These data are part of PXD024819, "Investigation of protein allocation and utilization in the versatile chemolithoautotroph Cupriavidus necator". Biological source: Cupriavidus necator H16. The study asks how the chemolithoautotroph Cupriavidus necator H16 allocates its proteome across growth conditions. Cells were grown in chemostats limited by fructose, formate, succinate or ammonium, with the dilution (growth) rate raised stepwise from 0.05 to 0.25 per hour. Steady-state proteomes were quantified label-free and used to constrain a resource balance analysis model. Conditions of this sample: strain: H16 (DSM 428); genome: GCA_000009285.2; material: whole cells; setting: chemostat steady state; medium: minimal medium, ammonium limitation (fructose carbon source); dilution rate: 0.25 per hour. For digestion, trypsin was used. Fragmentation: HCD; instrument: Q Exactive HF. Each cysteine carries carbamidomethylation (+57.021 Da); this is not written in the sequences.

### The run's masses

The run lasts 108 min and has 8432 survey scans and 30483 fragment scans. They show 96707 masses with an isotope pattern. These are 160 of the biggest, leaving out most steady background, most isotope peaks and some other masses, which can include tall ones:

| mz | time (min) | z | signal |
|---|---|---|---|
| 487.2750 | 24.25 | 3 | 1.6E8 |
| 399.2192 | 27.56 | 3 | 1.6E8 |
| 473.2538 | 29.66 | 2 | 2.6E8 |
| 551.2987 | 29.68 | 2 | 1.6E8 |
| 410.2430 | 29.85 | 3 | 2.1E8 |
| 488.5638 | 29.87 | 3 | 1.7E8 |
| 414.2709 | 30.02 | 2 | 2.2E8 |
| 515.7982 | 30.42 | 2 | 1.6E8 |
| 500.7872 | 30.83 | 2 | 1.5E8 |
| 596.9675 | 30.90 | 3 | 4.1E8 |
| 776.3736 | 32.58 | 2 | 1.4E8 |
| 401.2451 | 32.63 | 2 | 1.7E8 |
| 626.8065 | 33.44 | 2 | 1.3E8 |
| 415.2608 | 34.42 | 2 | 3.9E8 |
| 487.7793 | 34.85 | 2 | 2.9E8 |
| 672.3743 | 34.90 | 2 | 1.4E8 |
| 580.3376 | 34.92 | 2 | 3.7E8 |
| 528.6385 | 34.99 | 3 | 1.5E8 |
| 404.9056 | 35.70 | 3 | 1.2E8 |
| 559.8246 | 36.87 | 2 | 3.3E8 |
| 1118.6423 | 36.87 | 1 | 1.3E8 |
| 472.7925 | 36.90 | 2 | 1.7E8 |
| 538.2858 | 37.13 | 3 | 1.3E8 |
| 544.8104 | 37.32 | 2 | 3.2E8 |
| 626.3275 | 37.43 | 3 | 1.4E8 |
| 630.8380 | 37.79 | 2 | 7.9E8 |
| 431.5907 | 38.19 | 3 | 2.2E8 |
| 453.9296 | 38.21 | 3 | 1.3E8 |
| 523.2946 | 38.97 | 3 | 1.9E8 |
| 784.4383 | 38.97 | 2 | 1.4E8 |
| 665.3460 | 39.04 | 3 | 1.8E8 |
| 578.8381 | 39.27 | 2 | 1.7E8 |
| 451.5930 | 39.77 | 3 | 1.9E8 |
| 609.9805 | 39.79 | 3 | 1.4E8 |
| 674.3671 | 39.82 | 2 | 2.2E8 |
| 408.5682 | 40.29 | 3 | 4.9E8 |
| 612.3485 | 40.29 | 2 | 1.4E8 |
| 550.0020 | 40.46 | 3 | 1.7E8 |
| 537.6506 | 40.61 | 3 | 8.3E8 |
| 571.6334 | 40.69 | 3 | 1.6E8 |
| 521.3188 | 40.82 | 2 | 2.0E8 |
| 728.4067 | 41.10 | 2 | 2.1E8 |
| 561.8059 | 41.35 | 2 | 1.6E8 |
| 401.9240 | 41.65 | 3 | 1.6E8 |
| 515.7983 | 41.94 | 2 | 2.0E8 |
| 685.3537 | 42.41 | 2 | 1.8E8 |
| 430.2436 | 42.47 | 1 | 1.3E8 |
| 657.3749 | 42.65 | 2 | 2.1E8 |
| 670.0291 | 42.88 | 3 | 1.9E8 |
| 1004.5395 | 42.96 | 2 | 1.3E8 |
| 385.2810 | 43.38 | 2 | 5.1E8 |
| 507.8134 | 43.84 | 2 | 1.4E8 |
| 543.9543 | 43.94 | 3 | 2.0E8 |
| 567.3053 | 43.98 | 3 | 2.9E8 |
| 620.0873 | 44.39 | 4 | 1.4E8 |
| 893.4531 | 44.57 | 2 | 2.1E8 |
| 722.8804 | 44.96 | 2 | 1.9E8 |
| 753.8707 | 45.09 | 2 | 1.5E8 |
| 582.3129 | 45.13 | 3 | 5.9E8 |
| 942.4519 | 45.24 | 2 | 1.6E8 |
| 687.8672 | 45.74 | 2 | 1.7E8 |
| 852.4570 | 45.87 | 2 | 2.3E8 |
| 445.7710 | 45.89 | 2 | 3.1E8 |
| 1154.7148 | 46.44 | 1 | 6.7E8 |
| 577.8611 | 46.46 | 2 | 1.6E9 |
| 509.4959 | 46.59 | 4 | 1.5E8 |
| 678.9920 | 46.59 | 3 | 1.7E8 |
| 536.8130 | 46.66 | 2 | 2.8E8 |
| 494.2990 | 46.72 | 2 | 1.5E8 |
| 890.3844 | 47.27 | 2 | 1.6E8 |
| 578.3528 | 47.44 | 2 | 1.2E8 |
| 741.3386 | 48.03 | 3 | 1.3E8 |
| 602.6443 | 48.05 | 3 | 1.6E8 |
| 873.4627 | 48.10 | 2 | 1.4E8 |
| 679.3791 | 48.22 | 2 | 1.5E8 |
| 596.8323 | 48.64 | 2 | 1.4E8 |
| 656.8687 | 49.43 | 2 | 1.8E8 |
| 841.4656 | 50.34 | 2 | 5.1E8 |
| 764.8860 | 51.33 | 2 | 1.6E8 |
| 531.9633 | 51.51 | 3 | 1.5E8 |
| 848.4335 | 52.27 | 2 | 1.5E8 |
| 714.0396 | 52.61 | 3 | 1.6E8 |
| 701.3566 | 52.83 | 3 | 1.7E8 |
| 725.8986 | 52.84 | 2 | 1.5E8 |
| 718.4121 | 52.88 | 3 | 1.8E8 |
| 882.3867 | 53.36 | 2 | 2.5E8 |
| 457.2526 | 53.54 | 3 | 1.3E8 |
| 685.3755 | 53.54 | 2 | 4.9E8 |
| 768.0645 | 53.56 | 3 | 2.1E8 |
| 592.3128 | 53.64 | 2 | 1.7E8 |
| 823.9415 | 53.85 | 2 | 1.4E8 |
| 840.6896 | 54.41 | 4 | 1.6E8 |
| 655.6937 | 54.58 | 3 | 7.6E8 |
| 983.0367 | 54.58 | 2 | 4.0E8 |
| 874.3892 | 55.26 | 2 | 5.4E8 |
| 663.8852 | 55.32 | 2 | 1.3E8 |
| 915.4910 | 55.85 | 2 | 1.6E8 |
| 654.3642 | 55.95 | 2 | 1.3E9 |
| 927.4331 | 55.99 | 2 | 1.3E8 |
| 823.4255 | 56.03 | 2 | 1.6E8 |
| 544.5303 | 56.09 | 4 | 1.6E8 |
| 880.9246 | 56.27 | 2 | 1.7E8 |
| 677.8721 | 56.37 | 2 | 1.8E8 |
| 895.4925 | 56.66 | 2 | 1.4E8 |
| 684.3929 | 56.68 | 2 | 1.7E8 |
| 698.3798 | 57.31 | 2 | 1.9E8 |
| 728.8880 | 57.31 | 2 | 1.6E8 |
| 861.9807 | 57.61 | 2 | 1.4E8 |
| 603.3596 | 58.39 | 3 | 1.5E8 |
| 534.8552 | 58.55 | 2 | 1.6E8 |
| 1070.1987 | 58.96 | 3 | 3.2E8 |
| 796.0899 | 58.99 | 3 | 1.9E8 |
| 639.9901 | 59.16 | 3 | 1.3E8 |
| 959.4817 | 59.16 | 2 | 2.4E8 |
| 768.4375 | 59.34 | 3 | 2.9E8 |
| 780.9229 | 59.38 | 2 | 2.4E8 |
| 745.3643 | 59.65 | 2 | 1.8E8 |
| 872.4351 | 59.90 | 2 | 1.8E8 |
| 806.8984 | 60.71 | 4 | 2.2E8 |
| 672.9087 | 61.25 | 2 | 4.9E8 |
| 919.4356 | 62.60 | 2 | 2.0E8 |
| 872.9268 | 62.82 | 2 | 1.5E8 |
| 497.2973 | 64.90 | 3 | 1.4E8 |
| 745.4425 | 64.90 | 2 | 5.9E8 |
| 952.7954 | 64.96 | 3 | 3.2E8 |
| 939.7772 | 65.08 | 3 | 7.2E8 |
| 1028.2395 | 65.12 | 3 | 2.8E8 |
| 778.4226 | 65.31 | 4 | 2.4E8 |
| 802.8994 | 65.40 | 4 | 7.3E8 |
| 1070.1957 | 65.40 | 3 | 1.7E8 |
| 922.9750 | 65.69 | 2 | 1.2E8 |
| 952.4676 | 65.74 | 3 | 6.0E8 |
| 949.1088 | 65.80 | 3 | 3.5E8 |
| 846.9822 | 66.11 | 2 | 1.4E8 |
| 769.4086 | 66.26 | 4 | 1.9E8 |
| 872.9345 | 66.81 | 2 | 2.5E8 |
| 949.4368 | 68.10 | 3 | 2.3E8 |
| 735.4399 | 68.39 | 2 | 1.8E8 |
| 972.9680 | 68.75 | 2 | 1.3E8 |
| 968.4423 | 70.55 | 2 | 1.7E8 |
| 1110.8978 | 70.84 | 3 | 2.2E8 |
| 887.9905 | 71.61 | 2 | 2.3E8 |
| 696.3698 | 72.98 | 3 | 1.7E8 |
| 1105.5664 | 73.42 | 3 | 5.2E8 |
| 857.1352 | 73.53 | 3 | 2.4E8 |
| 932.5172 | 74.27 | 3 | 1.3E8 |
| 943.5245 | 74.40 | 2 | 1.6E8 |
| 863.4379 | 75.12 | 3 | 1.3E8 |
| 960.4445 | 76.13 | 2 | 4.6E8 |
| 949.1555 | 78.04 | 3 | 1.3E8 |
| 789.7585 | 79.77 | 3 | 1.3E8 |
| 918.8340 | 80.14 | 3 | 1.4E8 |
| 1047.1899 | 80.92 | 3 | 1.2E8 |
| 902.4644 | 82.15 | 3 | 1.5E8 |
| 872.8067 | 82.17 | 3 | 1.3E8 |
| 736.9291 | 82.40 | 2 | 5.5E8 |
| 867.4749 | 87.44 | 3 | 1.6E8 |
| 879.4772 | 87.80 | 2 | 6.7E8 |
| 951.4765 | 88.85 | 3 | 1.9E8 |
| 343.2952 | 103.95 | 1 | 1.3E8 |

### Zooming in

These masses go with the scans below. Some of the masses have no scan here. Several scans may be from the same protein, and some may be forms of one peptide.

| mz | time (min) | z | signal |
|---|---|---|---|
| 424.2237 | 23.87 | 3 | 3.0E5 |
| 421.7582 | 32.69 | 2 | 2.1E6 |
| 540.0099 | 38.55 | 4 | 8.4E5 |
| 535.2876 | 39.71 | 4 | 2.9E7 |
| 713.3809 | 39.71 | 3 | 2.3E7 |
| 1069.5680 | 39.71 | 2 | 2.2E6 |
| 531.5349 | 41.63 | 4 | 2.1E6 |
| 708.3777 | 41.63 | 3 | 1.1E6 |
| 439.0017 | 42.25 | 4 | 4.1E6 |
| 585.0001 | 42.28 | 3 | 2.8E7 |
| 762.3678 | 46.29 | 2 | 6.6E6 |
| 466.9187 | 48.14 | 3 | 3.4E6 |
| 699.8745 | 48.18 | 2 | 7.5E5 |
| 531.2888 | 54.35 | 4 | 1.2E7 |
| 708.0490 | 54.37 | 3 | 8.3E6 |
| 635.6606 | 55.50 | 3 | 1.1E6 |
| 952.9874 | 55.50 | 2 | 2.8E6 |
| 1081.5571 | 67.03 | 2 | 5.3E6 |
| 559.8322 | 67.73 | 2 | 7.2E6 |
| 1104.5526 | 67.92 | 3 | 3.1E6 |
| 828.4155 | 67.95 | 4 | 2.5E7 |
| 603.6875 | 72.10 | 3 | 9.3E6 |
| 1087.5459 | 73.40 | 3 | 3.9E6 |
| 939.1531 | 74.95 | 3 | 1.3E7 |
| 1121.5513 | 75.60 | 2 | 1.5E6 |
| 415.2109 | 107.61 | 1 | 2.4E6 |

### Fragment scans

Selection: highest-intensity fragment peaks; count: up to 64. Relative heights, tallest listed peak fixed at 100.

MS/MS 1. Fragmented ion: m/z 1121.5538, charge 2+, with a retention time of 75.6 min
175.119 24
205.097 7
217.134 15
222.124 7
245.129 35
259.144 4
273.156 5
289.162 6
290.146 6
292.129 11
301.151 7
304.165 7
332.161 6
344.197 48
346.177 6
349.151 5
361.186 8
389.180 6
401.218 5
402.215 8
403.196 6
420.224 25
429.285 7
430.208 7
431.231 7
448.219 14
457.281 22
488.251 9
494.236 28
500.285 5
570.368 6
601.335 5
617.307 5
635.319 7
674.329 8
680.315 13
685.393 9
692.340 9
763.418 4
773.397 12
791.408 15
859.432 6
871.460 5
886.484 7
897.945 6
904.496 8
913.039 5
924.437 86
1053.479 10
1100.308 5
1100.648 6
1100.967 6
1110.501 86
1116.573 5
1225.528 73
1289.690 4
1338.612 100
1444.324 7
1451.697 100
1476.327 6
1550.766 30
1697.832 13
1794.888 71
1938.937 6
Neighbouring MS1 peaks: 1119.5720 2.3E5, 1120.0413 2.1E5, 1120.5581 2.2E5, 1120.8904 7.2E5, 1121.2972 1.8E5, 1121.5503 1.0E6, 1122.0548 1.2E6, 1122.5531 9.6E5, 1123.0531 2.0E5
Assignment: GVFGSPFVIIDGEPFWGFDR
Estimated confidence: 99%
Fragment annotation:
- 175.12: y_1 +R
- 290.15: y_2 +D
- 494.24: y_4 +GF
- 680.32: y_5 +W
- 924.44: y_7 +PF
- 1053.48: y_8 +E
- 1110.50: y_9 +G
- 1225.53: y_10 +D
- 1338.61: y_11 +I
- 1451.70: y_12 +I
- 1550.77: y_13 +V
- 1697.83: y_14 +F
- 1794.89: y_15 +P
- 897.95: y_15++
- 1938.94: y_17 +GS
- 304.17: b_3 +GVF
- 361.19: b_4 +G
- 448.22: b_5 +S
- 692.34: b_7 +PF
- 791.41: b_8 +V
- 904.50: b_9 +I
- 430.21: b_5-H2O
- 674.33: b_7-H2O
- 773.40: b_8-H2O
- 886.48: b_9-H2O
- 420.22: a_5
- 763.42: a_8
- 205.10: int FG
- 217.13: int PF-CO
- 245.13: int PF
- 292.13: int FGS
- 332.16: int SPF
- 344.20: int PFV
- 389.18: int FGSP
- 431.23: int SPFV
- 457.28: int PFVI
- 570.37: int PFVII
- 685.39: int PFVIID

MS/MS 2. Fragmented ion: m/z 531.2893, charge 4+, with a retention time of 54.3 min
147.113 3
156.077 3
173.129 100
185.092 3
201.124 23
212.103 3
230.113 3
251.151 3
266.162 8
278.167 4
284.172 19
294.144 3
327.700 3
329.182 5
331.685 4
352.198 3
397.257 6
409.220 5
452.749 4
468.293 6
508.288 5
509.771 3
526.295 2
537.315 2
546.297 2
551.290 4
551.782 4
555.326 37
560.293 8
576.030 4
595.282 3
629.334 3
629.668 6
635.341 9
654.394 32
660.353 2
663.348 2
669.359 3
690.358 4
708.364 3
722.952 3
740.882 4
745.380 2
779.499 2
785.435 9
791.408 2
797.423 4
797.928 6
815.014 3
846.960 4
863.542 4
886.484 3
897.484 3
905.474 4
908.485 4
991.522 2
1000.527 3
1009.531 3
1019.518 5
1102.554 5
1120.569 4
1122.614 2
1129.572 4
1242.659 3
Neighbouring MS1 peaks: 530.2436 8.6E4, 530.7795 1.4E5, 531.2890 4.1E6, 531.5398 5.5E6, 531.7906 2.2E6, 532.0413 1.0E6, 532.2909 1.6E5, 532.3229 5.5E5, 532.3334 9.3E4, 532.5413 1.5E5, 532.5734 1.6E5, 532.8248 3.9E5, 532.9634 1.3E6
Assignment: TVQTVLTHLENTMVSAIHK
Estimated confidence: 99%
Fragment annotation:
- 147.11: y_1 +K
- 284.17: y_2 +H
- 397.26: y_3 +I
- 468.29: y_4 +A
- 555.33: y_5 +S
- 278.17: y_5++
- 654.39: y_6 +V
- 327.70: y_6++
- 785.44: y_7 +M
- 886.48: y_8 +T
- 1000.53: y_9 +N
- 1129.57: y_10 +E
- 1242.66: y_11 +L
- 690.36: y_12++ +H
- 740.88: y_13++ +T
- 797.42: y_14++ +L
- 846.96: y_15++ +V
- 897.48: y_16++ +T
- 201.12: b_2 +TV
- 329.18: b_3 +Q
- 1122.61: b_10
- 669.36: b_12++ +NT
- 266.16: y_2-H2O
- 537.32: y_5-H2O
- 660.35: b_12-H2O++
- 173.13: a_2
- 212.10: int QT-H2O
- 230.11: int QT
- 251.15: int HL
- 352.20: int LTH
- 409.22: int SAIH
- 797.93: y_14++ isotope

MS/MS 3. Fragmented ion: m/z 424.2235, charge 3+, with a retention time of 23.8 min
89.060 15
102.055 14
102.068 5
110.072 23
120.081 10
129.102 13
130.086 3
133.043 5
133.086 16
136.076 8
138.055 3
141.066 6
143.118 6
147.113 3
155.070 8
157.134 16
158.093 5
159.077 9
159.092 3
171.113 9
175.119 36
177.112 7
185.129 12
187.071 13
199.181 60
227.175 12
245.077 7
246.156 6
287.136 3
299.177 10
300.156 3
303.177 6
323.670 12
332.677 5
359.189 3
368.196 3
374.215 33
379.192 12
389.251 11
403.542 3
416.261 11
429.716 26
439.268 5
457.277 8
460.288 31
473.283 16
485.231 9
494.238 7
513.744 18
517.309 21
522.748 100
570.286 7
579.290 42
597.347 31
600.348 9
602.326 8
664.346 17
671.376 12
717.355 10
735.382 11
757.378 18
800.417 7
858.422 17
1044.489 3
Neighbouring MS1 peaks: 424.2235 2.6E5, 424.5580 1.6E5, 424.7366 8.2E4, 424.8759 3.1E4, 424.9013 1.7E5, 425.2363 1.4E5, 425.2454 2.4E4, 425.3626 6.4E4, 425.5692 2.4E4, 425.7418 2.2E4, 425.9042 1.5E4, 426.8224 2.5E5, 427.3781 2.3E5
Assignment: ILGETCHATLR
Estimated confidence: 99%
Fragment annotation:
- 175.12: y_1 +R
- 389.25: y_3 +TL
- 460.29: y_4 +A
- 597.35: y_5 +H
- 299.18: y_5++
- 757.38: y_6 +C
- 379.19: y_6++
- 858.42: y_7 +T
- 429.72: y_7++
- 494.24: y_8++ +E
- 1044.49: y_9 +G
- 522.75: y_9++
- 579.29: y_10++ +L
- 227.18: b_2 +IL
- 158.09: y_1-NH3
- 485.23: y_8-H2O++
- 513.74: y_9-H2O++
- 570.29: y_10-H2O++
- 199.18: a_2
- 143.12: int LG-CO
- 159.08: int GE-CO
- 171.11: int LG
- 187.07: int GE
- 300.16: int LGE
- 102.06: imm. E
- 110.07: imm. H
- 133.04: imm. C(cam)
Further peaks fit a co-eluting peptide: KAGLSVDEVAQR, charge 3, m/z 424.90; its peaks: y_2 303.18, y_3 374.22, b_5 457.28, y_4 473.28, y_5 602.33, b_7 671.38, y_6 717.36, b_8 800.42

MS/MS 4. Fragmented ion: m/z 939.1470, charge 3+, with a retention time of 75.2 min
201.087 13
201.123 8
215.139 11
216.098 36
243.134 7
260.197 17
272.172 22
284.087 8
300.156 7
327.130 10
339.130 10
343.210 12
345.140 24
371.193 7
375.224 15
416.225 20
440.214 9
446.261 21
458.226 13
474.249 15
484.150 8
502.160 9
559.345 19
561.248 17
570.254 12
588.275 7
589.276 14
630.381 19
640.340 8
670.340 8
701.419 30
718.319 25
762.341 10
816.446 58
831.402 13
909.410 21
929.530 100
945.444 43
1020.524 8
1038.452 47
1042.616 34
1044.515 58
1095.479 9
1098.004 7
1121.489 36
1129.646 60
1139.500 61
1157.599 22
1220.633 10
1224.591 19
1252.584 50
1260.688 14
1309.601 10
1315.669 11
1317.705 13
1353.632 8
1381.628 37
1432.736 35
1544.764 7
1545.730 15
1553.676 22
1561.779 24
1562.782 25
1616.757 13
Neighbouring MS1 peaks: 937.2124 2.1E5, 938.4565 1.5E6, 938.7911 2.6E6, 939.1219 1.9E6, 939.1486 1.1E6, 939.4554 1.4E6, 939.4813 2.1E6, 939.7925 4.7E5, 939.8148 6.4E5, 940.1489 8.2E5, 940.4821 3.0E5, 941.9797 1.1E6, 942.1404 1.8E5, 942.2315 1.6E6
Assignment: NTELPLSIAFLADDGTIVNIEDMAPR
Estimated confidence: 99%
Fragment annotation:
- 272.17: y_2 +PR
- 343.21: y_3 +A
- 474.25: y_4 +M
- 589.28: y_5 +D
- 718.32: y_6 +E
- 831.40: y_7 +I
- 945.44: y_8 +N
- 1044.52: y_9 +V
- 1157.60: y_10 +I
- 1315.67: y_12 +GT
- 1545.73: y_14 +DD
- 1616.76: y_15 +A
- 216.10: b_2 +NT
- 345.14: b_3 +E
- 458.23: b_4 +L
- 327.13: b_3-H2O
- 440.21: b_4-H2O
- 300.16: int LAD

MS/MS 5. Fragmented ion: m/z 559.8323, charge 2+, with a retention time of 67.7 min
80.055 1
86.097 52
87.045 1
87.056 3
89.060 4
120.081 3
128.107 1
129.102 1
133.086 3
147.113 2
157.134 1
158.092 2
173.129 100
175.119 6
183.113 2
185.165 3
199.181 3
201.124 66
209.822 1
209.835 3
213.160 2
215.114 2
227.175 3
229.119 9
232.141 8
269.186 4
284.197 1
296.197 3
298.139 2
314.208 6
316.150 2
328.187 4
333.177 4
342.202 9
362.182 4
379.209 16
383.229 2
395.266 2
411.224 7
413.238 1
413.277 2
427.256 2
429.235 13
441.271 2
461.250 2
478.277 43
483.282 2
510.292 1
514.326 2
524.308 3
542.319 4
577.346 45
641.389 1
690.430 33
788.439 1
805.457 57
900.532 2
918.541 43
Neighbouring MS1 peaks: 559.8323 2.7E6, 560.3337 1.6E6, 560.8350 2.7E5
Assignment: LSLIEYPKR
Estimated confidence: 90%
Fragment annotation:
- 175.12: y_1 +R
- 805.46: y_6
- 918.54: y_7 +L
- 201.12: b_2 +LS
- 314.21: b_3 +L
- 158.09: y_1-NH3
- 900.53: y_7-H2O
- 183.11: b_2-H2O
- 296.20: b_3-H2O
- 173.13: a_2
- 199.18: int LI-CO
- 227.18: int LI
- 86.10: imm. L/I

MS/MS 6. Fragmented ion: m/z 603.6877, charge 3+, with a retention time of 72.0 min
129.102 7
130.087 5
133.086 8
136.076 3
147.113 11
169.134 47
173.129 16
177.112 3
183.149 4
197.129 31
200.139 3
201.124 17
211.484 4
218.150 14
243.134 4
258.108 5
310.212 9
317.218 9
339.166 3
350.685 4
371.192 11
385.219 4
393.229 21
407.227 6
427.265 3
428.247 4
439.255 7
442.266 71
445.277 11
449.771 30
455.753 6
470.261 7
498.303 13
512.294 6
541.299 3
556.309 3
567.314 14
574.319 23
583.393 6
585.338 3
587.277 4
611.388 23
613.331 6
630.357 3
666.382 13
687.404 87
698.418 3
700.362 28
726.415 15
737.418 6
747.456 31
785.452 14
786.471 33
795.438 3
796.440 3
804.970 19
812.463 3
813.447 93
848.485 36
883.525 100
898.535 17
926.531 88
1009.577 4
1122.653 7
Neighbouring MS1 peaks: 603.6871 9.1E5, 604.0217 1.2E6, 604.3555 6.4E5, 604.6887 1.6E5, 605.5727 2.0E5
Assignment: none found

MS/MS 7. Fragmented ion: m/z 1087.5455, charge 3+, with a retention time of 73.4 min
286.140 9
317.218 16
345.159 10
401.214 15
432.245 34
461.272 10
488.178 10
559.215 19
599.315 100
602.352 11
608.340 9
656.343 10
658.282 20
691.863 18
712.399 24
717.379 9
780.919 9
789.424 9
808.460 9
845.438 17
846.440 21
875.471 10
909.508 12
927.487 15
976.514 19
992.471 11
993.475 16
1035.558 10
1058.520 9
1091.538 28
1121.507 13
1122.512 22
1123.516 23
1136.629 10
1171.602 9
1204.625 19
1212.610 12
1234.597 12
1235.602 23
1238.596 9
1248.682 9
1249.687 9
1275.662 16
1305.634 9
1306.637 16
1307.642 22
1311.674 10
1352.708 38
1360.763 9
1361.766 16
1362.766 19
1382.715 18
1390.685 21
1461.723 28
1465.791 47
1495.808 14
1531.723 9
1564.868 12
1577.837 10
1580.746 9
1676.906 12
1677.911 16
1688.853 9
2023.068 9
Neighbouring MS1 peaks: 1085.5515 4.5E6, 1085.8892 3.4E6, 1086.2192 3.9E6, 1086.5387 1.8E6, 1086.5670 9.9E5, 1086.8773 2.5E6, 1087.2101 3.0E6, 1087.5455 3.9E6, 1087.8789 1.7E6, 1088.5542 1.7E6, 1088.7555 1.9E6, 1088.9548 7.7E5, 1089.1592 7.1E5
Assignment: not identified

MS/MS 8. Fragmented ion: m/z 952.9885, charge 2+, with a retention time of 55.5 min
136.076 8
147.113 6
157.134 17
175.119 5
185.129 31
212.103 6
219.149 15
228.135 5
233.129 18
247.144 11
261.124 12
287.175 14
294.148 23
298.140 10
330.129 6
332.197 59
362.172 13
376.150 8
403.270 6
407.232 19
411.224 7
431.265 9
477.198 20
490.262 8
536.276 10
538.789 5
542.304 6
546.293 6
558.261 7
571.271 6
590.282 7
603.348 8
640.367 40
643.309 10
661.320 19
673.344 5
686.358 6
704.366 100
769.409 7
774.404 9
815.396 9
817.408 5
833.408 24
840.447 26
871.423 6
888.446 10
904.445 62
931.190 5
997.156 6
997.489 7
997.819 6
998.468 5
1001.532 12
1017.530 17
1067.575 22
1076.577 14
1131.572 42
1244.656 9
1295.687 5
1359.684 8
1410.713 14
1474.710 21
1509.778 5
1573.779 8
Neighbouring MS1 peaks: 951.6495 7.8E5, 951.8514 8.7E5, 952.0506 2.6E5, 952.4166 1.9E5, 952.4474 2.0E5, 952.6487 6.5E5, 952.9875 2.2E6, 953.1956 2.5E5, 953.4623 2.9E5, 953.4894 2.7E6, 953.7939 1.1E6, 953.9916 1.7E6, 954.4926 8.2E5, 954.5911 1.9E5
Assignment: ALFVDDINIAEPAEIM[Oxidation]K
Estimated confidence: 99%
Fragment annotation:
- 147.11: y_1 +K
- 294.15: y_2 +M[Oxidation]
- 407.23: y_3 +I
- 536.28: y_4 +E
- 704.37: y_6 +PA
- 833.41: y_7 +E
- 904.45: y_8 +A
- 1017.53: y_9 +I
- 1131.57: y_10 +N
- 1244.66: y_11 +I
- 1359.68: y_12 +D
- 1474.71: y_13 +D
- 1573.78: y_14 +V
- 185.13: b_2 +AL
- 332.20: b_3 +F
- 431.27: b_4 +V
- 546.29: b_5 +D
- 661.32: b_6 +D
- 774.40: b_7 +I
- 888.45: b_8 +N
- 1001.53: b_9 +I
- 590.28: y_5-NH3
- 640.37: y_6-CH4SO
- 686.36: y_6-H2O
- 769.41: y_7-CH4SO
- 815.40: y_7-H2O
- 840.45: y_8-CH4SO
- 1067.58: y_10-CH4SO
- 1295.69: y_12-CH4SO
- 1410.71: y_13-CH4SO
- 1509.78: y_14-CH4SO
- 643.31: b_6-H2O
- 871.42: b_8-NH3
- 157.13: a_2
- 403.27: a_4
- 219.15: int FV-CO
- 228.14: int IN
- 247.14: int FV
- 298.14: int AEP
- 330.13: int VDD
- 362.17: int FVD
- 411.22: int IAEP
- 477.20: int FVDD
- 558.26: int PAEIM[Oxidation]

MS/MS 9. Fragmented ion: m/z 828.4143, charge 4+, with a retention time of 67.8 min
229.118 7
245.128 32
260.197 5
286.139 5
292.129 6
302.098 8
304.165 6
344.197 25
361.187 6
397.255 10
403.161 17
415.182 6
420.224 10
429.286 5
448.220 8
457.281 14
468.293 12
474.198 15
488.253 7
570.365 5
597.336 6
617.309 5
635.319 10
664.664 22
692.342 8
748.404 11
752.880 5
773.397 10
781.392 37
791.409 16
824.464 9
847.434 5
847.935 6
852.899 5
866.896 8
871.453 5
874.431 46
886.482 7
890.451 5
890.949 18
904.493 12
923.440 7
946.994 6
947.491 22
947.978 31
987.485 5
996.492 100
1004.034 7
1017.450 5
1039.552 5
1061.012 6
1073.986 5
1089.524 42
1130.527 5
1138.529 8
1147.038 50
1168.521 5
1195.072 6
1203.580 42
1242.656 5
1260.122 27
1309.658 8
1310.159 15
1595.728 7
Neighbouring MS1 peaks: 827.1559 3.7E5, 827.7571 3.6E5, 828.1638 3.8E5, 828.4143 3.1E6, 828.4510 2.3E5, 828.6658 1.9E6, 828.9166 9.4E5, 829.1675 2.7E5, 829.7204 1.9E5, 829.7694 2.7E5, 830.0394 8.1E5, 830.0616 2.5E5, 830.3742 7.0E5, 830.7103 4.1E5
Assignment: GVFGSPFVIIDGEPFWGFDRFDQVEAHLK with an M+1 precursor
Estimated confidence: 99%
Fragment annotation:
- 260.20: y_2 +LK
- 397.26: y_3 +H
- 468.29: y_4 +A
- 597.34: y_5 +E
- 824.46: y_7 +QV
- 1242.66: y_10 +RFD
- 752.88: y_12++ +FD
- 781.39: y_13++ +G
- 874.43: y_14++ +W
- 996.49: y_16++ +PF
- 664.66: y_16+++
- 1061.01: y_17++ +E
- 1089.52: y_18++ +G
- 1147.04: y_19++ +D
- 1203.58: y_20++ +I
- 1260.12: y_21++ +I
- 1309.66: y_22++ +V
- 304.17: b_3 +GVF
- 361.19: b_4 +G
- 448.22: b_5 +S
- 692.34: b_7 +PF
- 791.41: b_8 +V
- 904.49: b_9 +I
- 987.49: y_16-H2O++
- 1138.53: y_19-NH3++
- 1195.07: y_20-NH3++
- 773.40: b_8-H2O
- 886.48: b_9-H2O
- 420.22: a_5
- 229.12: int ID
- 245.13: int PF
- 286.14: int IDG
- 292.13: int FGS
- 302.10: int DGE
- 344.20: int PFV
- 415.18: int IDGE
- 457.28: int PFVI
- 570.37: int PFVII
- 1310.16: y_22++ isotope

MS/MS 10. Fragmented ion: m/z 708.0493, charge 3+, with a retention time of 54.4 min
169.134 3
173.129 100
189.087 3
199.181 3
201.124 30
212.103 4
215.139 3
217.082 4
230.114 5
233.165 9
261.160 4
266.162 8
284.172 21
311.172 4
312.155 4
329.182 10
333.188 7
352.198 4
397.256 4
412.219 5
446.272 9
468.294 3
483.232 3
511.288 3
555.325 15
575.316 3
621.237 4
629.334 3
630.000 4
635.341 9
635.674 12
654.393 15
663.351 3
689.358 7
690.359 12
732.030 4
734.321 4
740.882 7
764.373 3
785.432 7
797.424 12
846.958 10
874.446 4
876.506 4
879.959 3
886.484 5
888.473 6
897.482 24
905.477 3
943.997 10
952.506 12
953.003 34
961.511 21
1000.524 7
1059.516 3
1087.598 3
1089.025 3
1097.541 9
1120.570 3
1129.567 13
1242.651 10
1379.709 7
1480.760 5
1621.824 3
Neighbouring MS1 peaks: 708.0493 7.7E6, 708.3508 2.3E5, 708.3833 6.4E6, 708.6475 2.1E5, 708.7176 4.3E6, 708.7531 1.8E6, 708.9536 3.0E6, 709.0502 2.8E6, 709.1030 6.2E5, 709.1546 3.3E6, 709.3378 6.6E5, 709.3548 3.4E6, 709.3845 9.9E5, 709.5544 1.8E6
The same neutral mass as scan 2, at another charge and at about the same time. Shared peaks include that scan's y_9, y_10, y_11, y_12++, y_13++, y_14++, y_15++ and y_16++.
Assignment: TVQTVLTHLENTMVSAIHK
Estimated confidence: 99%
Fragment annotation:
- 284.17: y_2 +HK
- 397.26: y_3 +I
- 468.29: y_4 +A
- 555.33: y_5 +S
- 654.39: y_6 +V
- 785.43: y_7 +M
- 886.48: y_8 +T
- 1000.52: y_9 +N
- 1129.57: y_10 +E
- 1242.65: y_11 +L
- 1379.71: y_12 +H
- 690.36: y_12++
- 1480.76: y_13 +T
- 740.88: y_13++
- 797.42: y_14++ +L
- 846.96: y_15++ +V
- 897.48: y_16++ +T
- 961.51: y_17++ +Q
- 201.12: b_2 +TV
- 329.18: b_3 +Q
- 266.16: y_2-H2O
- 888.47: y_16-H2O++
- 952.51: y_17-H2O++
- 953.00: y_17-NH3++
- 311.17: b_3-H2O
- 312.16: b_3-NH3
- 412.22: b_4-H2O
- 511.29: b_5-H2O
- 173.13: a_2
- 212.10: int QT-H2O
- 215.14: int LT
- 230.11: int QT
- 352.20: int LTH
Further peaks fit a co-eluting peptide: SEMCLILESLGIPVEVHHHEVAGQGQNEIGTR, charge 5, m/z 708.75; its peaks: b_2 217.08, y_3 333.19, y_4 446.27, y_5 575.32, b_5 621.24, y_6 689.36, b_6 734.32, y_10 1059.52

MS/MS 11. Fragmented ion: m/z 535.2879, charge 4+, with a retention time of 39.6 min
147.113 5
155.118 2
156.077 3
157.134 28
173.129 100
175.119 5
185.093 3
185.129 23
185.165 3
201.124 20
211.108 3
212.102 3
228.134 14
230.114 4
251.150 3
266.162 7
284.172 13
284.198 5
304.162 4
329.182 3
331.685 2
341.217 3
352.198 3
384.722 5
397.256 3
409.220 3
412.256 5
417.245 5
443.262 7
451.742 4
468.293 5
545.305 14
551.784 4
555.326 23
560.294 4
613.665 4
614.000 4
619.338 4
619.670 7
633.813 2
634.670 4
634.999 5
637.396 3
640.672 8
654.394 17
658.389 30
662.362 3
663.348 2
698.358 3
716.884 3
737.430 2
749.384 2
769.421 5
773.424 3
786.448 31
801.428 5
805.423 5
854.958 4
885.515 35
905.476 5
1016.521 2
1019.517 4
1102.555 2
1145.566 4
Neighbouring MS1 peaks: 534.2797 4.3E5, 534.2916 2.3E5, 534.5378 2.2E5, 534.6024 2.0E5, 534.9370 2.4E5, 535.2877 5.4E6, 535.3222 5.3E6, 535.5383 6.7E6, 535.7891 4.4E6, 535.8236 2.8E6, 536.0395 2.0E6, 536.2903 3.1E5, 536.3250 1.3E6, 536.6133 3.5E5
Against scan 2, the neutral mass is about 15.99 Da heavier. Recurring here: scan 2's b_2, b_3, y_1, y_2, y_3, y_4, y_5 and y_6. Shifted by that mass, divided by the ion's charge: that scan's y_7 to 801.43, y_9 to 1016.52, y_10 to 1145.57, y_12++ to 698.36, y_14++ to 805.42.
Assignment: TVQTVLTHLENTM[Oxidation]VSAIHK
Estimated confidence: 99%
Fragment annotation:
- 147.11: y_1 +K
- 284.17: y_2 +H
- 397.26: y_3 +I
- 468.29: y_4 +A
- 555.33: y_5 +S
- 654.39: y_6 +V
- 801.43: y_7 +M[Oxidation]
- 451.74: y_8++ +T
- 1016.52: y_9 +N
- 1145.57: y_10 +E
- 698.36: y_12++ +HL
- 805.42: y_14++ +LT
- 854.96: y_15++ +V
- 905.48: y_16++ +T
- 201.12: b_2 +TV
- 329.18: b_3 +Q
- 266.16: y_2-H2O
- 737.43: y_7-CH4SO
- 773.42: y_14-CH4SO++
- 173.13: a_2
- 212.10: int QT-H2O
- 228.13: int VQ
- 230.11: int QT
- 251.15: int HL
- 352.20: int LTH
- 409.22: int SAIH
Further peaks fit a co-eluting peptide: AIVQIQLER, charge 2, m/z 535.32; its peaks: y_1 175.12, b_2 185.13, b_3 284.20, y_2 304.16, b_4 412.26, y_3 417.25, y_4 545.31, y_5 658.39, y_6 786.45, y_7 885.52

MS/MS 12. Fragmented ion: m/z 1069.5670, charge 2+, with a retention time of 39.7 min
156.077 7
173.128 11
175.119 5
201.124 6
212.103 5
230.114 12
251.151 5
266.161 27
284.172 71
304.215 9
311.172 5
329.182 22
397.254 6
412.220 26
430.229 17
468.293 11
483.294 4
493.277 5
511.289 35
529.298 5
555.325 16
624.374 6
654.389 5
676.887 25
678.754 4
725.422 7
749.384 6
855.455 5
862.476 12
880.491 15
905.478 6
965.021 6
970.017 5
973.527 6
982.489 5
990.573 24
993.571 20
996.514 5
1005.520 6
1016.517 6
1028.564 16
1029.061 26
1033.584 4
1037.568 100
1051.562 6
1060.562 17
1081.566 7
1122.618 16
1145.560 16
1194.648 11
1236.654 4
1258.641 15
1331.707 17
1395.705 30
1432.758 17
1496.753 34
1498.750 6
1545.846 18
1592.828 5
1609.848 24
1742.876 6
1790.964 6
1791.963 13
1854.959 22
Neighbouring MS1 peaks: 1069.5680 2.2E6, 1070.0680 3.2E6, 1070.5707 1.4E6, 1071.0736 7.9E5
Same neutral mass as scan 11, in a different charge state and at about the same time. Shared peaks include scan 11's y_2, y_3, y_4, y_5, y_6, y_9, y_10 and y_16++.
Assignment: TVQTVLTHLENTM[Oxidation]VSAIHK
Estimated confidence: 99%
Fragment annotation:
- 284.17: y_2 +HK
- 397.25: y_3 +I
- 468.29: y_4 +A
- 555.33: y_5 +S
- 654.39: y_6 +V
- 1016.52: y_9 +NTM[Oxidation]
- 1145.56: y_10 +E
- 1258.64: y_11 +L
- 1395.71: y_12 +H
- 1496.75: y_13 +T
- 1609.85: y_14 +L
- 905.48: y_16++ +TV
- 201.12: b_2 +TV
- 329.18: b_3 +Q
- 430.23: b_4 +T
- 529.30: b_5 +V
- 880.49: b_8 +LTH
- 993.57: b_9 +L
- 1122.62: b_10 +E
- 1236.65: b_11 +N
- 1854.96: b_17
- 996.51: b_18++ +H
- 266.16: y_2-H2O
- 1081.57: y_10-CH4SO
- 1194.65: y_11-CH4SO
- 1331.71: y_12-CH4SO
- 1432.76: y_13-CH4SO
- 1545.85: y_14-CH4SO
- 311.17: b_3-H2O
- 412.22: b_4-H2O
- 511.29: b_5-H2O
- 624.37: b_6-H2O
- 725.42: b_7-H2O
- 862.48: b_8-H2O
- 1790.96: b_17-CH4SO
- 173.13: a_2
- 1037.57: p-CH4SO++
- 1060.56: p-H2O++
- 212.10: int QT-H2O
- 230.11: int QT
- 251.15: int HL

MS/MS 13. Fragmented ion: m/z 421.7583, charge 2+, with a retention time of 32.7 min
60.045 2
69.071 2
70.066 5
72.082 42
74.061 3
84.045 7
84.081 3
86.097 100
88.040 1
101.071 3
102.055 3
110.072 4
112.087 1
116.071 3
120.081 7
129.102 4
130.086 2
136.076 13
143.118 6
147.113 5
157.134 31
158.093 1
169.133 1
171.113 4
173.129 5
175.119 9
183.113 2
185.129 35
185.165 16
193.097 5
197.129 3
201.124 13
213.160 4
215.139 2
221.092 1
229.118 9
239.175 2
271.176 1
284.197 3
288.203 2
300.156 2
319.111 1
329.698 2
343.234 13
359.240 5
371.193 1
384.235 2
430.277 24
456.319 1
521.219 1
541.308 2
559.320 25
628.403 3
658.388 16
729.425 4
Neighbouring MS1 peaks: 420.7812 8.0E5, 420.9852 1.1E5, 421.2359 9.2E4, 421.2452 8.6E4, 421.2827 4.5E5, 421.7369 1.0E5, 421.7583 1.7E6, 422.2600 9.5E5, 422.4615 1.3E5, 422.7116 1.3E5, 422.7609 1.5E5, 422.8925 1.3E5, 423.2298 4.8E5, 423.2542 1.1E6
Assignment: LAVEAALR
Estimated confidence: 99%
Fragment annotation:
- 175.12: y_1 +R
- 288.20: y_2 +L
- 359.24: y_3 +A
- 430.28: y_4 +A
- 559.32: y_5 +E
- 658.39: y_6 +V
- 329.70: y_6++
- 729.43: y_7 +A
- 185.13: b_2 +LA
- 284.20: b_3 +V
- 158.09: y_1-NH3
- 271.18: y_2-NH3
- 541.31: y_5-H2O
- 157.13: a_2
- 143.12: int AV-CO
- 171.11: int AV
- 201.12: int VE-CO
- 229.12: int VE
- 300.16: int AVE
- 371.19: int AVEA
- 72.08: imm. V
- 84.05: imm. E-H2O
- 86.10: imm. L/I
- 102.06: imm. E
- 112.09: imm. R-NH3

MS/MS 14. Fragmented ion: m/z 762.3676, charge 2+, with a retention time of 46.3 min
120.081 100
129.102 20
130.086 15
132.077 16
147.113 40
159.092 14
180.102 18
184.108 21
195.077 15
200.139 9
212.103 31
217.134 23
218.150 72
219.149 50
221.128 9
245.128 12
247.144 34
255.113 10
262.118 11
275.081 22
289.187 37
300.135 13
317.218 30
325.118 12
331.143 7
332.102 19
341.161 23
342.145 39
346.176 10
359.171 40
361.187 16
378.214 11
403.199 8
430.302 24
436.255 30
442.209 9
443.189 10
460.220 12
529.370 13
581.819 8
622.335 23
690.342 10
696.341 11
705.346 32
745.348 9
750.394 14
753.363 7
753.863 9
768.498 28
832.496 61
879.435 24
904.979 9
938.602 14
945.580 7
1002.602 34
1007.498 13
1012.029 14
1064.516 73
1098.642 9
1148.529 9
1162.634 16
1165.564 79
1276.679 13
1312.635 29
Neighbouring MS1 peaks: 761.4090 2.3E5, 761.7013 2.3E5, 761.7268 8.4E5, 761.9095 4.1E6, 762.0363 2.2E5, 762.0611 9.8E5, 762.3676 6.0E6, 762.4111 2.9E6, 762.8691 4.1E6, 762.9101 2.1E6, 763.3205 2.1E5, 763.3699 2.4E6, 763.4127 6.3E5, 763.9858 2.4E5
Assignment: NPFTGQEQWFAAK
Estimated confidence: 99%
Fragment annotation:
- 147.11: y_1 +K
- 218.15: y_2 +A
- 289.19: y_3 +A
- 436.26: y_4 +F
- 622.34: y_5 +W
- 750.39: y_6 +Q
- 879.44: y_7 +E
- 1007.50: y_8 +Q
- 1064.52: y_9 +G
- 1165.56: y_10 +T
- 1312.64: y_11 +F
- 705.35: y_12++ +P
- 212.10: b_2 +NP
- 359.17: b_3 +F
- 460.22: b_4 +T
- 129.10: y_1-H2O
- 130.09: y_1-NH3
- 200.14: y_2-H2O
- 1148.53: y_10-NH3
- 696.34: y_12-H2O++
- 195.08: b_2-NH3
- 341.16: b_3-H2O
- 342.15: b_3-NH3
- 442.21: b_4-H2O
- 443.19: b_4-NH3
- 184.11: a_2
- 753.36: p-H2O++
- 217.13: int PF-CO
- 245.13: int PF
- 346.18: int PFT
- 403.20: int PFTG
- 120.08: imm. F
- 159.09: imm. W
- 753.86: p-H2O++ isotope

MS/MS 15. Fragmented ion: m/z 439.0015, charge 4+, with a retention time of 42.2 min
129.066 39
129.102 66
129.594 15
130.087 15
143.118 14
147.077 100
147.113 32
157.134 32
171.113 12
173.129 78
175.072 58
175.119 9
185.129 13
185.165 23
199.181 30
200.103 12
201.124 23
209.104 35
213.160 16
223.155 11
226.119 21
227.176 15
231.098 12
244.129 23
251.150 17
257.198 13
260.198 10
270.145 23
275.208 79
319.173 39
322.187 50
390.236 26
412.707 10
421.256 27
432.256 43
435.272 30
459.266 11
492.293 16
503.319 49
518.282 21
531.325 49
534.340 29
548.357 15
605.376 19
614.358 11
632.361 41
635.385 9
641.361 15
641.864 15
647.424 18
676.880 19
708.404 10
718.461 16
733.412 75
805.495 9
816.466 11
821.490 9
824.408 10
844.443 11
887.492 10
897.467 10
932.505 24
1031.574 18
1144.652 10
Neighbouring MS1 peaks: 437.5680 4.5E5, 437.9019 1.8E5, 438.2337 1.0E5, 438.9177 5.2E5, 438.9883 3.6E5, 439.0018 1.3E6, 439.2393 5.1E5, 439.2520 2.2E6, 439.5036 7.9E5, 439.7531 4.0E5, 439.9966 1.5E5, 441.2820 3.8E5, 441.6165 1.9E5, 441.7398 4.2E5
Assignment: SSLLAHLVAQTELDKK
Estimated confidence: 99%
Fragment annotation:
- 147.11: y_1 +K
- 275.21: y_2 +K
- 390.24: y_3 +D
- 503.32: y_4 +L
- 632.36: y_5 +E
- 733.41: y_6 +T
- 932.51: y_8 +AQ
- 1031.57: y_9 +V
- 1144.65: y_10 +L
- 641.36: y_11++ +H
- 676.88: y_12++ +A
- 175.07: b_2 +SS
- 821.49: b_8
- 129.10: y_1-H2O
- 130.09: y_1-NH3
- 257.20: y_2-H2O
- 129.59: y_2-NH3++
- 844.44: y_7-NH3
- 270.15: b_3-H2O
- 147.08: a_2
- 322.19: int LAH
- 421.26: int AHLV
- 435.27: int LLAH
- 641.86: y_11++ isotope

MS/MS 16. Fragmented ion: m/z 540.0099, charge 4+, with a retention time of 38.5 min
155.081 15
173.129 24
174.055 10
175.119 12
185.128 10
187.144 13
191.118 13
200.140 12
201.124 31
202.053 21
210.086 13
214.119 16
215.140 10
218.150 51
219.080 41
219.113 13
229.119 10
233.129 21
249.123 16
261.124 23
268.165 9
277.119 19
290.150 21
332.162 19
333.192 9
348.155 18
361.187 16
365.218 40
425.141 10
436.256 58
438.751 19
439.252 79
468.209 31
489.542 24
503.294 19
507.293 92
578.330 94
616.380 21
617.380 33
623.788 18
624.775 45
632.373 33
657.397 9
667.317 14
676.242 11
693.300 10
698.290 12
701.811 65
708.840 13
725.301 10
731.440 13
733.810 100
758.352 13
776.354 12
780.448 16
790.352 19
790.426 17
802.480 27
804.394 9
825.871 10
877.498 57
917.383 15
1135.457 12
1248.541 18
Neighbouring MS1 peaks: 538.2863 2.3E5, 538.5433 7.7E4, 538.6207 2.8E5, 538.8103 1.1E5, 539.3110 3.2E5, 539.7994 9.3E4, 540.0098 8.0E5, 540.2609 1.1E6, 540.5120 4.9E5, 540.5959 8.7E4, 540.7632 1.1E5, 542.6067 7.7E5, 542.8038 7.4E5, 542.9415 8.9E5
Assignment: AM[Oxidation]LW[Dioxidation]LQNHHGDDIAAAFAK
Estimated confidence: 85%
Fragment annotation:
- 218.15: y_2 +AK
- 365.22: y_3 +F
- 436.26: y_4 +A
- 507.29: y_5 +A
- 578.33: y_6 +A
- 804.39: y_15++
- 219.08: b_2 +AM[Oxidation]
- 332.16: b_3 +L
- 733.81: b_12++
- 489.54: b_12+++
- 790.35: b_13++ +I
- 825.87: b_14++ +A
- 200.14: y_2-H2O
- 201.12: y_2-NH3
- 155.08: b_2-CH4SO
- 268.17: b_3-CH4SO
- 725.30: b_12-NH3++
- 214.12: int AAA
- 290.15: int AAF
- 361.19: int AAAF
- 425.14: int HGDD

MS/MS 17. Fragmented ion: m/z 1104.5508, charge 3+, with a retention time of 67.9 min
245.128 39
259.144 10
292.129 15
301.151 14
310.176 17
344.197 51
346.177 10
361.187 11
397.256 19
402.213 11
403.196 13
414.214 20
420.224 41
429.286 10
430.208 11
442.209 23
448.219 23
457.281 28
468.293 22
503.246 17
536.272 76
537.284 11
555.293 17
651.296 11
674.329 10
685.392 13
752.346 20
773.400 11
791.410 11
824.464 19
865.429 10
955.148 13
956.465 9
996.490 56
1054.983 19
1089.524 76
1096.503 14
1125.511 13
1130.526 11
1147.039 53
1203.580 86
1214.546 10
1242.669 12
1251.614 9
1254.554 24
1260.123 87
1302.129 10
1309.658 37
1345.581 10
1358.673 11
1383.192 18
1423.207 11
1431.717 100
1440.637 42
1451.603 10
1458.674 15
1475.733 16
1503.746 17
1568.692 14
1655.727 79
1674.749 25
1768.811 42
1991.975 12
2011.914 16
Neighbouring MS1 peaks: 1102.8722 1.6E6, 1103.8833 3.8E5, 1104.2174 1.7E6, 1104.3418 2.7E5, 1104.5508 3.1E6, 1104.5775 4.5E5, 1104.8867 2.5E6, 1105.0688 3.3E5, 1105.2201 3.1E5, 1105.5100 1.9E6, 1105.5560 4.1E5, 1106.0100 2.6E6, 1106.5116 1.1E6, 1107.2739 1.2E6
Assignment: GVFGSPFVIIDGEPFWGFDRFDQVEAHLK with an M+2 precursor
Estimated confidence: 99%
Fragment annotation:
- 397.26: y_3 +HLK
- 468.29: y_4 +A
- 824.46: y_7 +QVE
- 1242.67: y_10 +RFD
- 1991.98: y_16
- 996.49: y_16++
- 1089.52: y_18++ +GE
- 1147.04: y_19++ +D
- 1203.58: y_20++ +I
- 1260.12: y_21++ +I
- 1309.66: y_22++ +V
- 1383.19: y_23++ +F
- 1431.72: y_24++ +P
- 1503.75: y_26++ +GS
- 361.19: b_4
- 448.22: b_5 +S
- 791.41: b_8 +PFV
- 865.43: y_14-H2O++
- 1251.61: y_21-NH3++
- 1423.21: y_24-NH3++
- 430.21: b_5-H2O
- 674.33: b_7-H2O
- 773.40: b_8-H2O
- 420.22: a_5
- 245.13: int PF
- 292.13: int FGS
- 344.20: int PFV
- 457.28: int PFVI
- 685.39: int PFVIID

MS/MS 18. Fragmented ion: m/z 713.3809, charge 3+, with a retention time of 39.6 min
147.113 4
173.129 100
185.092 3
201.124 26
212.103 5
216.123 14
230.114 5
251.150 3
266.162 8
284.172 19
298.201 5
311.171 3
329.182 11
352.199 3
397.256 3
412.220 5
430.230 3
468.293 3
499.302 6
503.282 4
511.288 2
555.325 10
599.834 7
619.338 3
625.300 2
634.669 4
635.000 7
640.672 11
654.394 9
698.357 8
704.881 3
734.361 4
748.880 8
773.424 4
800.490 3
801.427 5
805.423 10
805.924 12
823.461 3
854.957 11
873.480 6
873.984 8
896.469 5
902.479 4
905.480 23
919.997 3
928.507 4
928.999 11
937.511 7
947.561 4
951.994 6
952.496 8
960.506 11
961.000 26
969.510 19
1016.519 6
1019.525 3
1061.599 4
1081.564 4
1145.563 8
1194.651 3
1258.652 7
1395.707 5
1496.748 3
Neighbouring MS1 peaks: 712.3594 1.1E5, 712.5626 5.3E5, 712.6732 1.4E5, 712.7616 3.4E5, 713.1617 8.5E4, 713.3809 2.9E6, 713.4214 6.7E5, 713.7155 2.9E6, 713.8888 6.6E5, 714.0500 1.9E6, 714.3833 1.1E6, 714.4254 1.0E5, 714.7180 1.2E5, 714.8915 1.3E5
The same neutral mass as scan 12, at another charge and at about the same time. The peaks in common include scan 12's y_5, y_6, y_9, y_10, y_11, y_12, y_13 and y_16++.
Assignment: TVQTVLTHLENTM[Oxidation]VSAIHK
Estimated confidence: 99%
Fragment annotation:
- 147.11: y_1 +K
- 284.17: y_2 +H
- 397.26: y_3 +I
- 468.29: y_4 +A
- 555.33: y_5 +S
- 654.39: y_6 +V
- 801.43: y_7 +M[Oxidation]
- 902.48: y_8 +T
- 1016.52: y_9 +N
- 1145.56: y_10 +E
- 1258.65: y_11 +L
- 1395.71: y_12 +H
- 698.36: y_12++
- 1496.75: y_13 +T
- 748.88: y_13++
- 805.42: y_14++ +L
- 854.96: y_15++ +V
- 905.48: y_16++ +T
- 969.51: y_17++ +Q
- 201.12: b_2 +TV
- 329.18: b_3 +Q
- 430.23: b_4 +T
- 266.16: y_2-H2O
- 1081.56: y_10-CH4SO
- 1194.65: y_11-CH4SO
- 773.42: y_14-CH4SO++
- 873.48: y_16-CH4SO++
- 896.47: y_16-H2O++
- 937.51: y_17-CH4SO++
- 960.51: y_17-H2O++
- 961.00: y_17-NH3++
- 311.17: b_3-H2O
- 412.22: b_4-H2O
- 511.29: b_5-H2O
- 734.36: b_13-NH3++
- 173.13: a_2
- 212.10: int QT-H2O
- 230.11: int QT
- 251.15: int HL
- 352.20: int LTH
- 805.92: y_14++ isotope
- 873.98: y_16-CH4SO++ isotope

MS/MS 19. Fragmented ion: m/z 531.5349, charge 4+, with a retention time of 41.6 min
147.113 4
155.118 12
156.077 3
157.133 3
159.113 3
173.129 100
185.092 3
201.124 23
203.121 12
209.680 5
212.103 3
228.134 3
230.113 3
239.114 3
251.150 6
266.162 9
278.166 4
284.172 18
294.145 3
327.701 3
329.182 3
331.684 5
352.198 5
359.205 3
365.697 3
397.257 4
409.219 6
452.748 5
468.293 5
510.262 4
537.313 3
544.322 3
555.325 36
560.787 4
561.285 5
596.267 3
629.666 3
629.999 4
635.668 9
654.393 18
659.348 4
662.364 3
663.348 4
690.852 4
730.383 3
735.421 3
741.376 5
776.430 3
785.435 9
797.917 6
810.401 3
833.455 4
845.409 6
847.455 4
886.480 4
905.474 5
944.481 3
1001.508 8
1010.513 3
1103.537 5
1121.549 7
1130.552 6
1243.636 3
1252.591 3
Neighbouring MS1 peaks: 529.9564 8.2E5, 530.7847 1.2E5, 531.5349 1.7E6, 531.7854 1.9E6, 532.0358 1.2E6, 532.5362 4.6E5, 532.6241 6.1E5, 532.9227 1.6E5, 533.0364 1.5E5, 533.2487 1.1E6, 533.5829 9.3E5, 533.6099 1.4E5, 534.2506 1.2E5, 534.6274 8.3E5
Relative to scan 2, this peptide measures about 0.98 Da heavier. Shared peaks include that scan's y_3, y_4, y_5, y_5++, y_6, y_6++, y_7 and y_8. Shifted by that mass, divided by the ion's charge: that scan's y_9 to 1001.51, y_10 to 1130.55, y_11 to 1243.64, y_12++ to 690.85, y_13++ to 741.38.
Assignment: TVQTVLTHLEN[Deamidated]TMVSAIHK
Estimated confidence: 99%
Fragment annotation:
- 147.11: y_1 +K
- 284.17: y_2 +H
- 397.26: y_3 +I
- 468.29: y_4 +A
- 555.33: y_5 +S
- 278.17: y_5++
- 654.39: y_6 +V
- 327.70: y_6++
- 785.44: y_7 +M
- 886.48: y_8 +T
- 1001.51: y_9 +N[Deamidated]
- 1130.55: y_10 +E
- 1243.64: y_11 +L
- 690.85: y_12++ +H
- 741.38: y_13++ +T
- 797.92: y_14++ +L
- 847.46: y_15++ +V
- 201.12: b_2 +TV
- 329.18: b_3 +Q
- 266.16: y_2-H2O
- 537.31: y_5-H2O
- 173.13: a_2
- 212.10: int QT-H2O
- 228.13: int VQ
- 230.11: int QT
- 239.11: int TH
- 251.15: int HL
- 352.20: int LTH
- 409.22: int SAIH

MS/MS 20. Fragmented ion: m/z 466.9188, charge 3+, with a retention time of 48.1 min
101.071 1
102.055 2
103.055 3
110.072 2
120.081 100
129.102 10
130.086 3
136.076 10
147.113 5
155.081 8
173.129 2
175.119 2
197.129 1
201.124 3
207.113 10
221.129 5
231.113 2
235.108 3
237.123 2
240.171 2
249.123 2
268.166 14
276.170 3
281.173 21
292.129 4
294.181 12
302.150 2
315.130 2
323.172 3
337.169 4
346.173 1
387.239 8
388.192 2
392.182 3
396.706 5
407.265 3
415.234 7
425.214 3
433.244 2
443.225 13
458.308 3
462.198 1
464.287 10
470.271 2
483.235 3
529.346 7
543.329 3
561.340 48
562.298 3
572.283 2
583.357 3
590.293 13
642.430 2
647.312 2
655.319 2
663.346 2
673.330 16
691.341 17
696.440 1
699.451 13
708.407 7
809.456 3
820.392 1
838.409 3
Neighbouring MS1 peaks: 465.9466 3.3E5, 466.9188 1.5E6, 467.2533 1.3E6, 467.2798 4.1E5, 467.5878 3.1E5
Assignment: KGAGEFTFPGLFK
Estimated confidence: 99%
Fragment annotation:
- 147.11: y_1 +K
- 294.18: y_2 +F
- 407.27: y_3 +L
- 464.29: y_4 +G
- 561.34: y_5 +P
- 281.17: y_5++
- 708.41: y_6 +F
- 809.46: y_7 +T
- 443.23: b_5
- 590.29: b_6 +F
- 691.34: b_7 +T
- 346.17: b_7++
- 838.41: b_8 +F
- 129.10: y_1-H2O
- 130.09: y_1-NH3
- 276.17: y_2-H2O
- 120.08: b_3-H2O++
- 425.21: b_5-H2O
- 572.28: b_6-H2O
- 673.33: b_7-H2O
- 337.17: b_7-H2O++
- 820.39: b_8-H2O
- 562.30: a_6
- 663.35: a_7
- 155.08: int PG
- 221.13: int FT-CO
- 231.11: int FT-H2O
- 249.12: int FT
- 268.17: int PGL
- 302.15: int FPG
- 315.13: int GAGE
- 415.23: int FPGL
- 102.06: imm. E

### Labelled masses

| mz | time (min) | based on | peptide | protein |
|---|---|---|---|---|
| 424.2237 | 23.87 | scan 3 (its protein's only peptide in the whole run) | ILGETCHATLR | CoA-binding protein (A0AAE5ZGE1) (rests on one peptide) |
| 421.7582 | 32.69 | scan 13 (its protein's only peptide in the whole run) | LAVEAALR | Regulator of competence-specific genes (Q0KF22) (rests on one peptide) |
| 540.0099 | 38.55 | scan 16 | AM[Oxidation]LW[Dioxidation]LQNHHGDDIAAAFAK | 2-hydroxychromene-2-carboxylate isomerase (Q0KF96) |
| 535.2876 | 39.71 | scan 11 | TVQTVLTHLENTM[Oxidation]VSAIHK | PHG287 |
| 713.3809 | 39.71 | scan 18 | TVQTVLTHLENTM[Oxidation]VSAIHK | PHG287 |
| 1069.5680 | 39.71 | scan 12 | TVQTVLTHLENTM[Oxidation]VSAIHK | PHG287 |
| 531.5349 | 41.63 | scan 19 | TVQTVLTHLEN[Deamidated]TMVSAIHK | PHG287 |
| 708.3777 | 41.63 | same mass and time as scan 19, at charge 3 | TVQTVLTHLEN[Deamidated]TMVSAIHK | PHG287 |
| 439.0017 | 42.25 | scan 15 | SSLLAHLVAQTELDKK | PHG287 |
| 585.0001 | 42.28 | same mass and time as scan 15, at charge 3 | SSLLAHLVAQTELDKK | PHG287 |
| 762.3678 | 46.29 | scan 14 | NPFTGQEQWFAAK | PHG287 |
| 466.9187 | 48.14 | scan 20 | KGAGEFTFPGLFK | PHG287 |
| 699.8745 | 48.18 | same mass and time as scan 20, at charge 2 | KGAGEFTFPGLFK | PHG287 |
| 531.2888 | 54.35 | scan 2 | TVQTVLTHLENTMVSAIHK | PHG287 |
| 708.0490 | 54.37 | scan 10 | TVQTVLTHLENTMVSAIHK | PHG287 |
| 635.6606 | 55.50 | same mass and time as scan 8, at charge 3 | ALFVDDINIAEPAEIM[Oxidation]K | 2-hydroxychromene-2-carboxylate isomerase (Q0KF96) |
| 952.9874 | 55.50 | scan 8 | ALFVDDINIAEPAEIM[Oxidation]K | 2-hydroxychromene-2-carboxylate isomerase (Q0KF96) |
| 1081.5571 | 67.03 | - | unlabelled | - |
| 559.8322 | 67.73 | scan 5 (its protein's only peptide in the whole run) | LSLIEYPKR | Two domain protein: VgrG and COG4253 (Q0K251) (rests on one peptide) |
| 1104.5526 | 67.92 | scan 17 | GVFGSPFVIIDGEPFWGFDRFDQVEAHLK with an M+2 precursor | 2-hydroxychromene-2-carboxylate isomerase (Q0KF96) |
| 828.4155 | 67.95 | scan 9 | GVFGSPFVIIDGEPFWGFDRFDQVEAHLK with an M+1 precursor | 2-hydroxychromene-2-carboxylate isomerase (Q0KF96) |
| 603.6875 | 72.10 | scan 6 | unlabelled | - |
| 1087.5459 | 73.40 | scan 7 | unlabelled | - |
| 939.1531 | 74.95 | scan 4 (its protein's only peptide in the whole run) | NTELPLSIAFLADDGTIVNIEDMAPR | DUF192 domain-containing protein (Q0K787) (rests on one peptide) |
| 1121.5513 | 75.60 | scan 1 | GVFGSPFVIIDGEPFWGFDR | 2-hydroxychromene-2-carboxylate isomerase (Q0KF96) |
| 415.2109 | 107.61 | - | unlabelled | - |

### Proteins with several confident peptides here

- Scans 1, 8, 9, 16 and 17: 4 peptides of 2-hydroxychromene-2-carboxylate isomerase (H16_A0173, Q0KF96). These scans cover residues 94-112, 117-133 and 169-197 of its 218 residues.
- Scans 2, 10, 11, 12, 14, 15, 18, 19 and 20: 4 peptides of DNA-binding protein (PHG287, Q7WX55). These scans cover residues 53-100 and 116-128 of its 147 residues.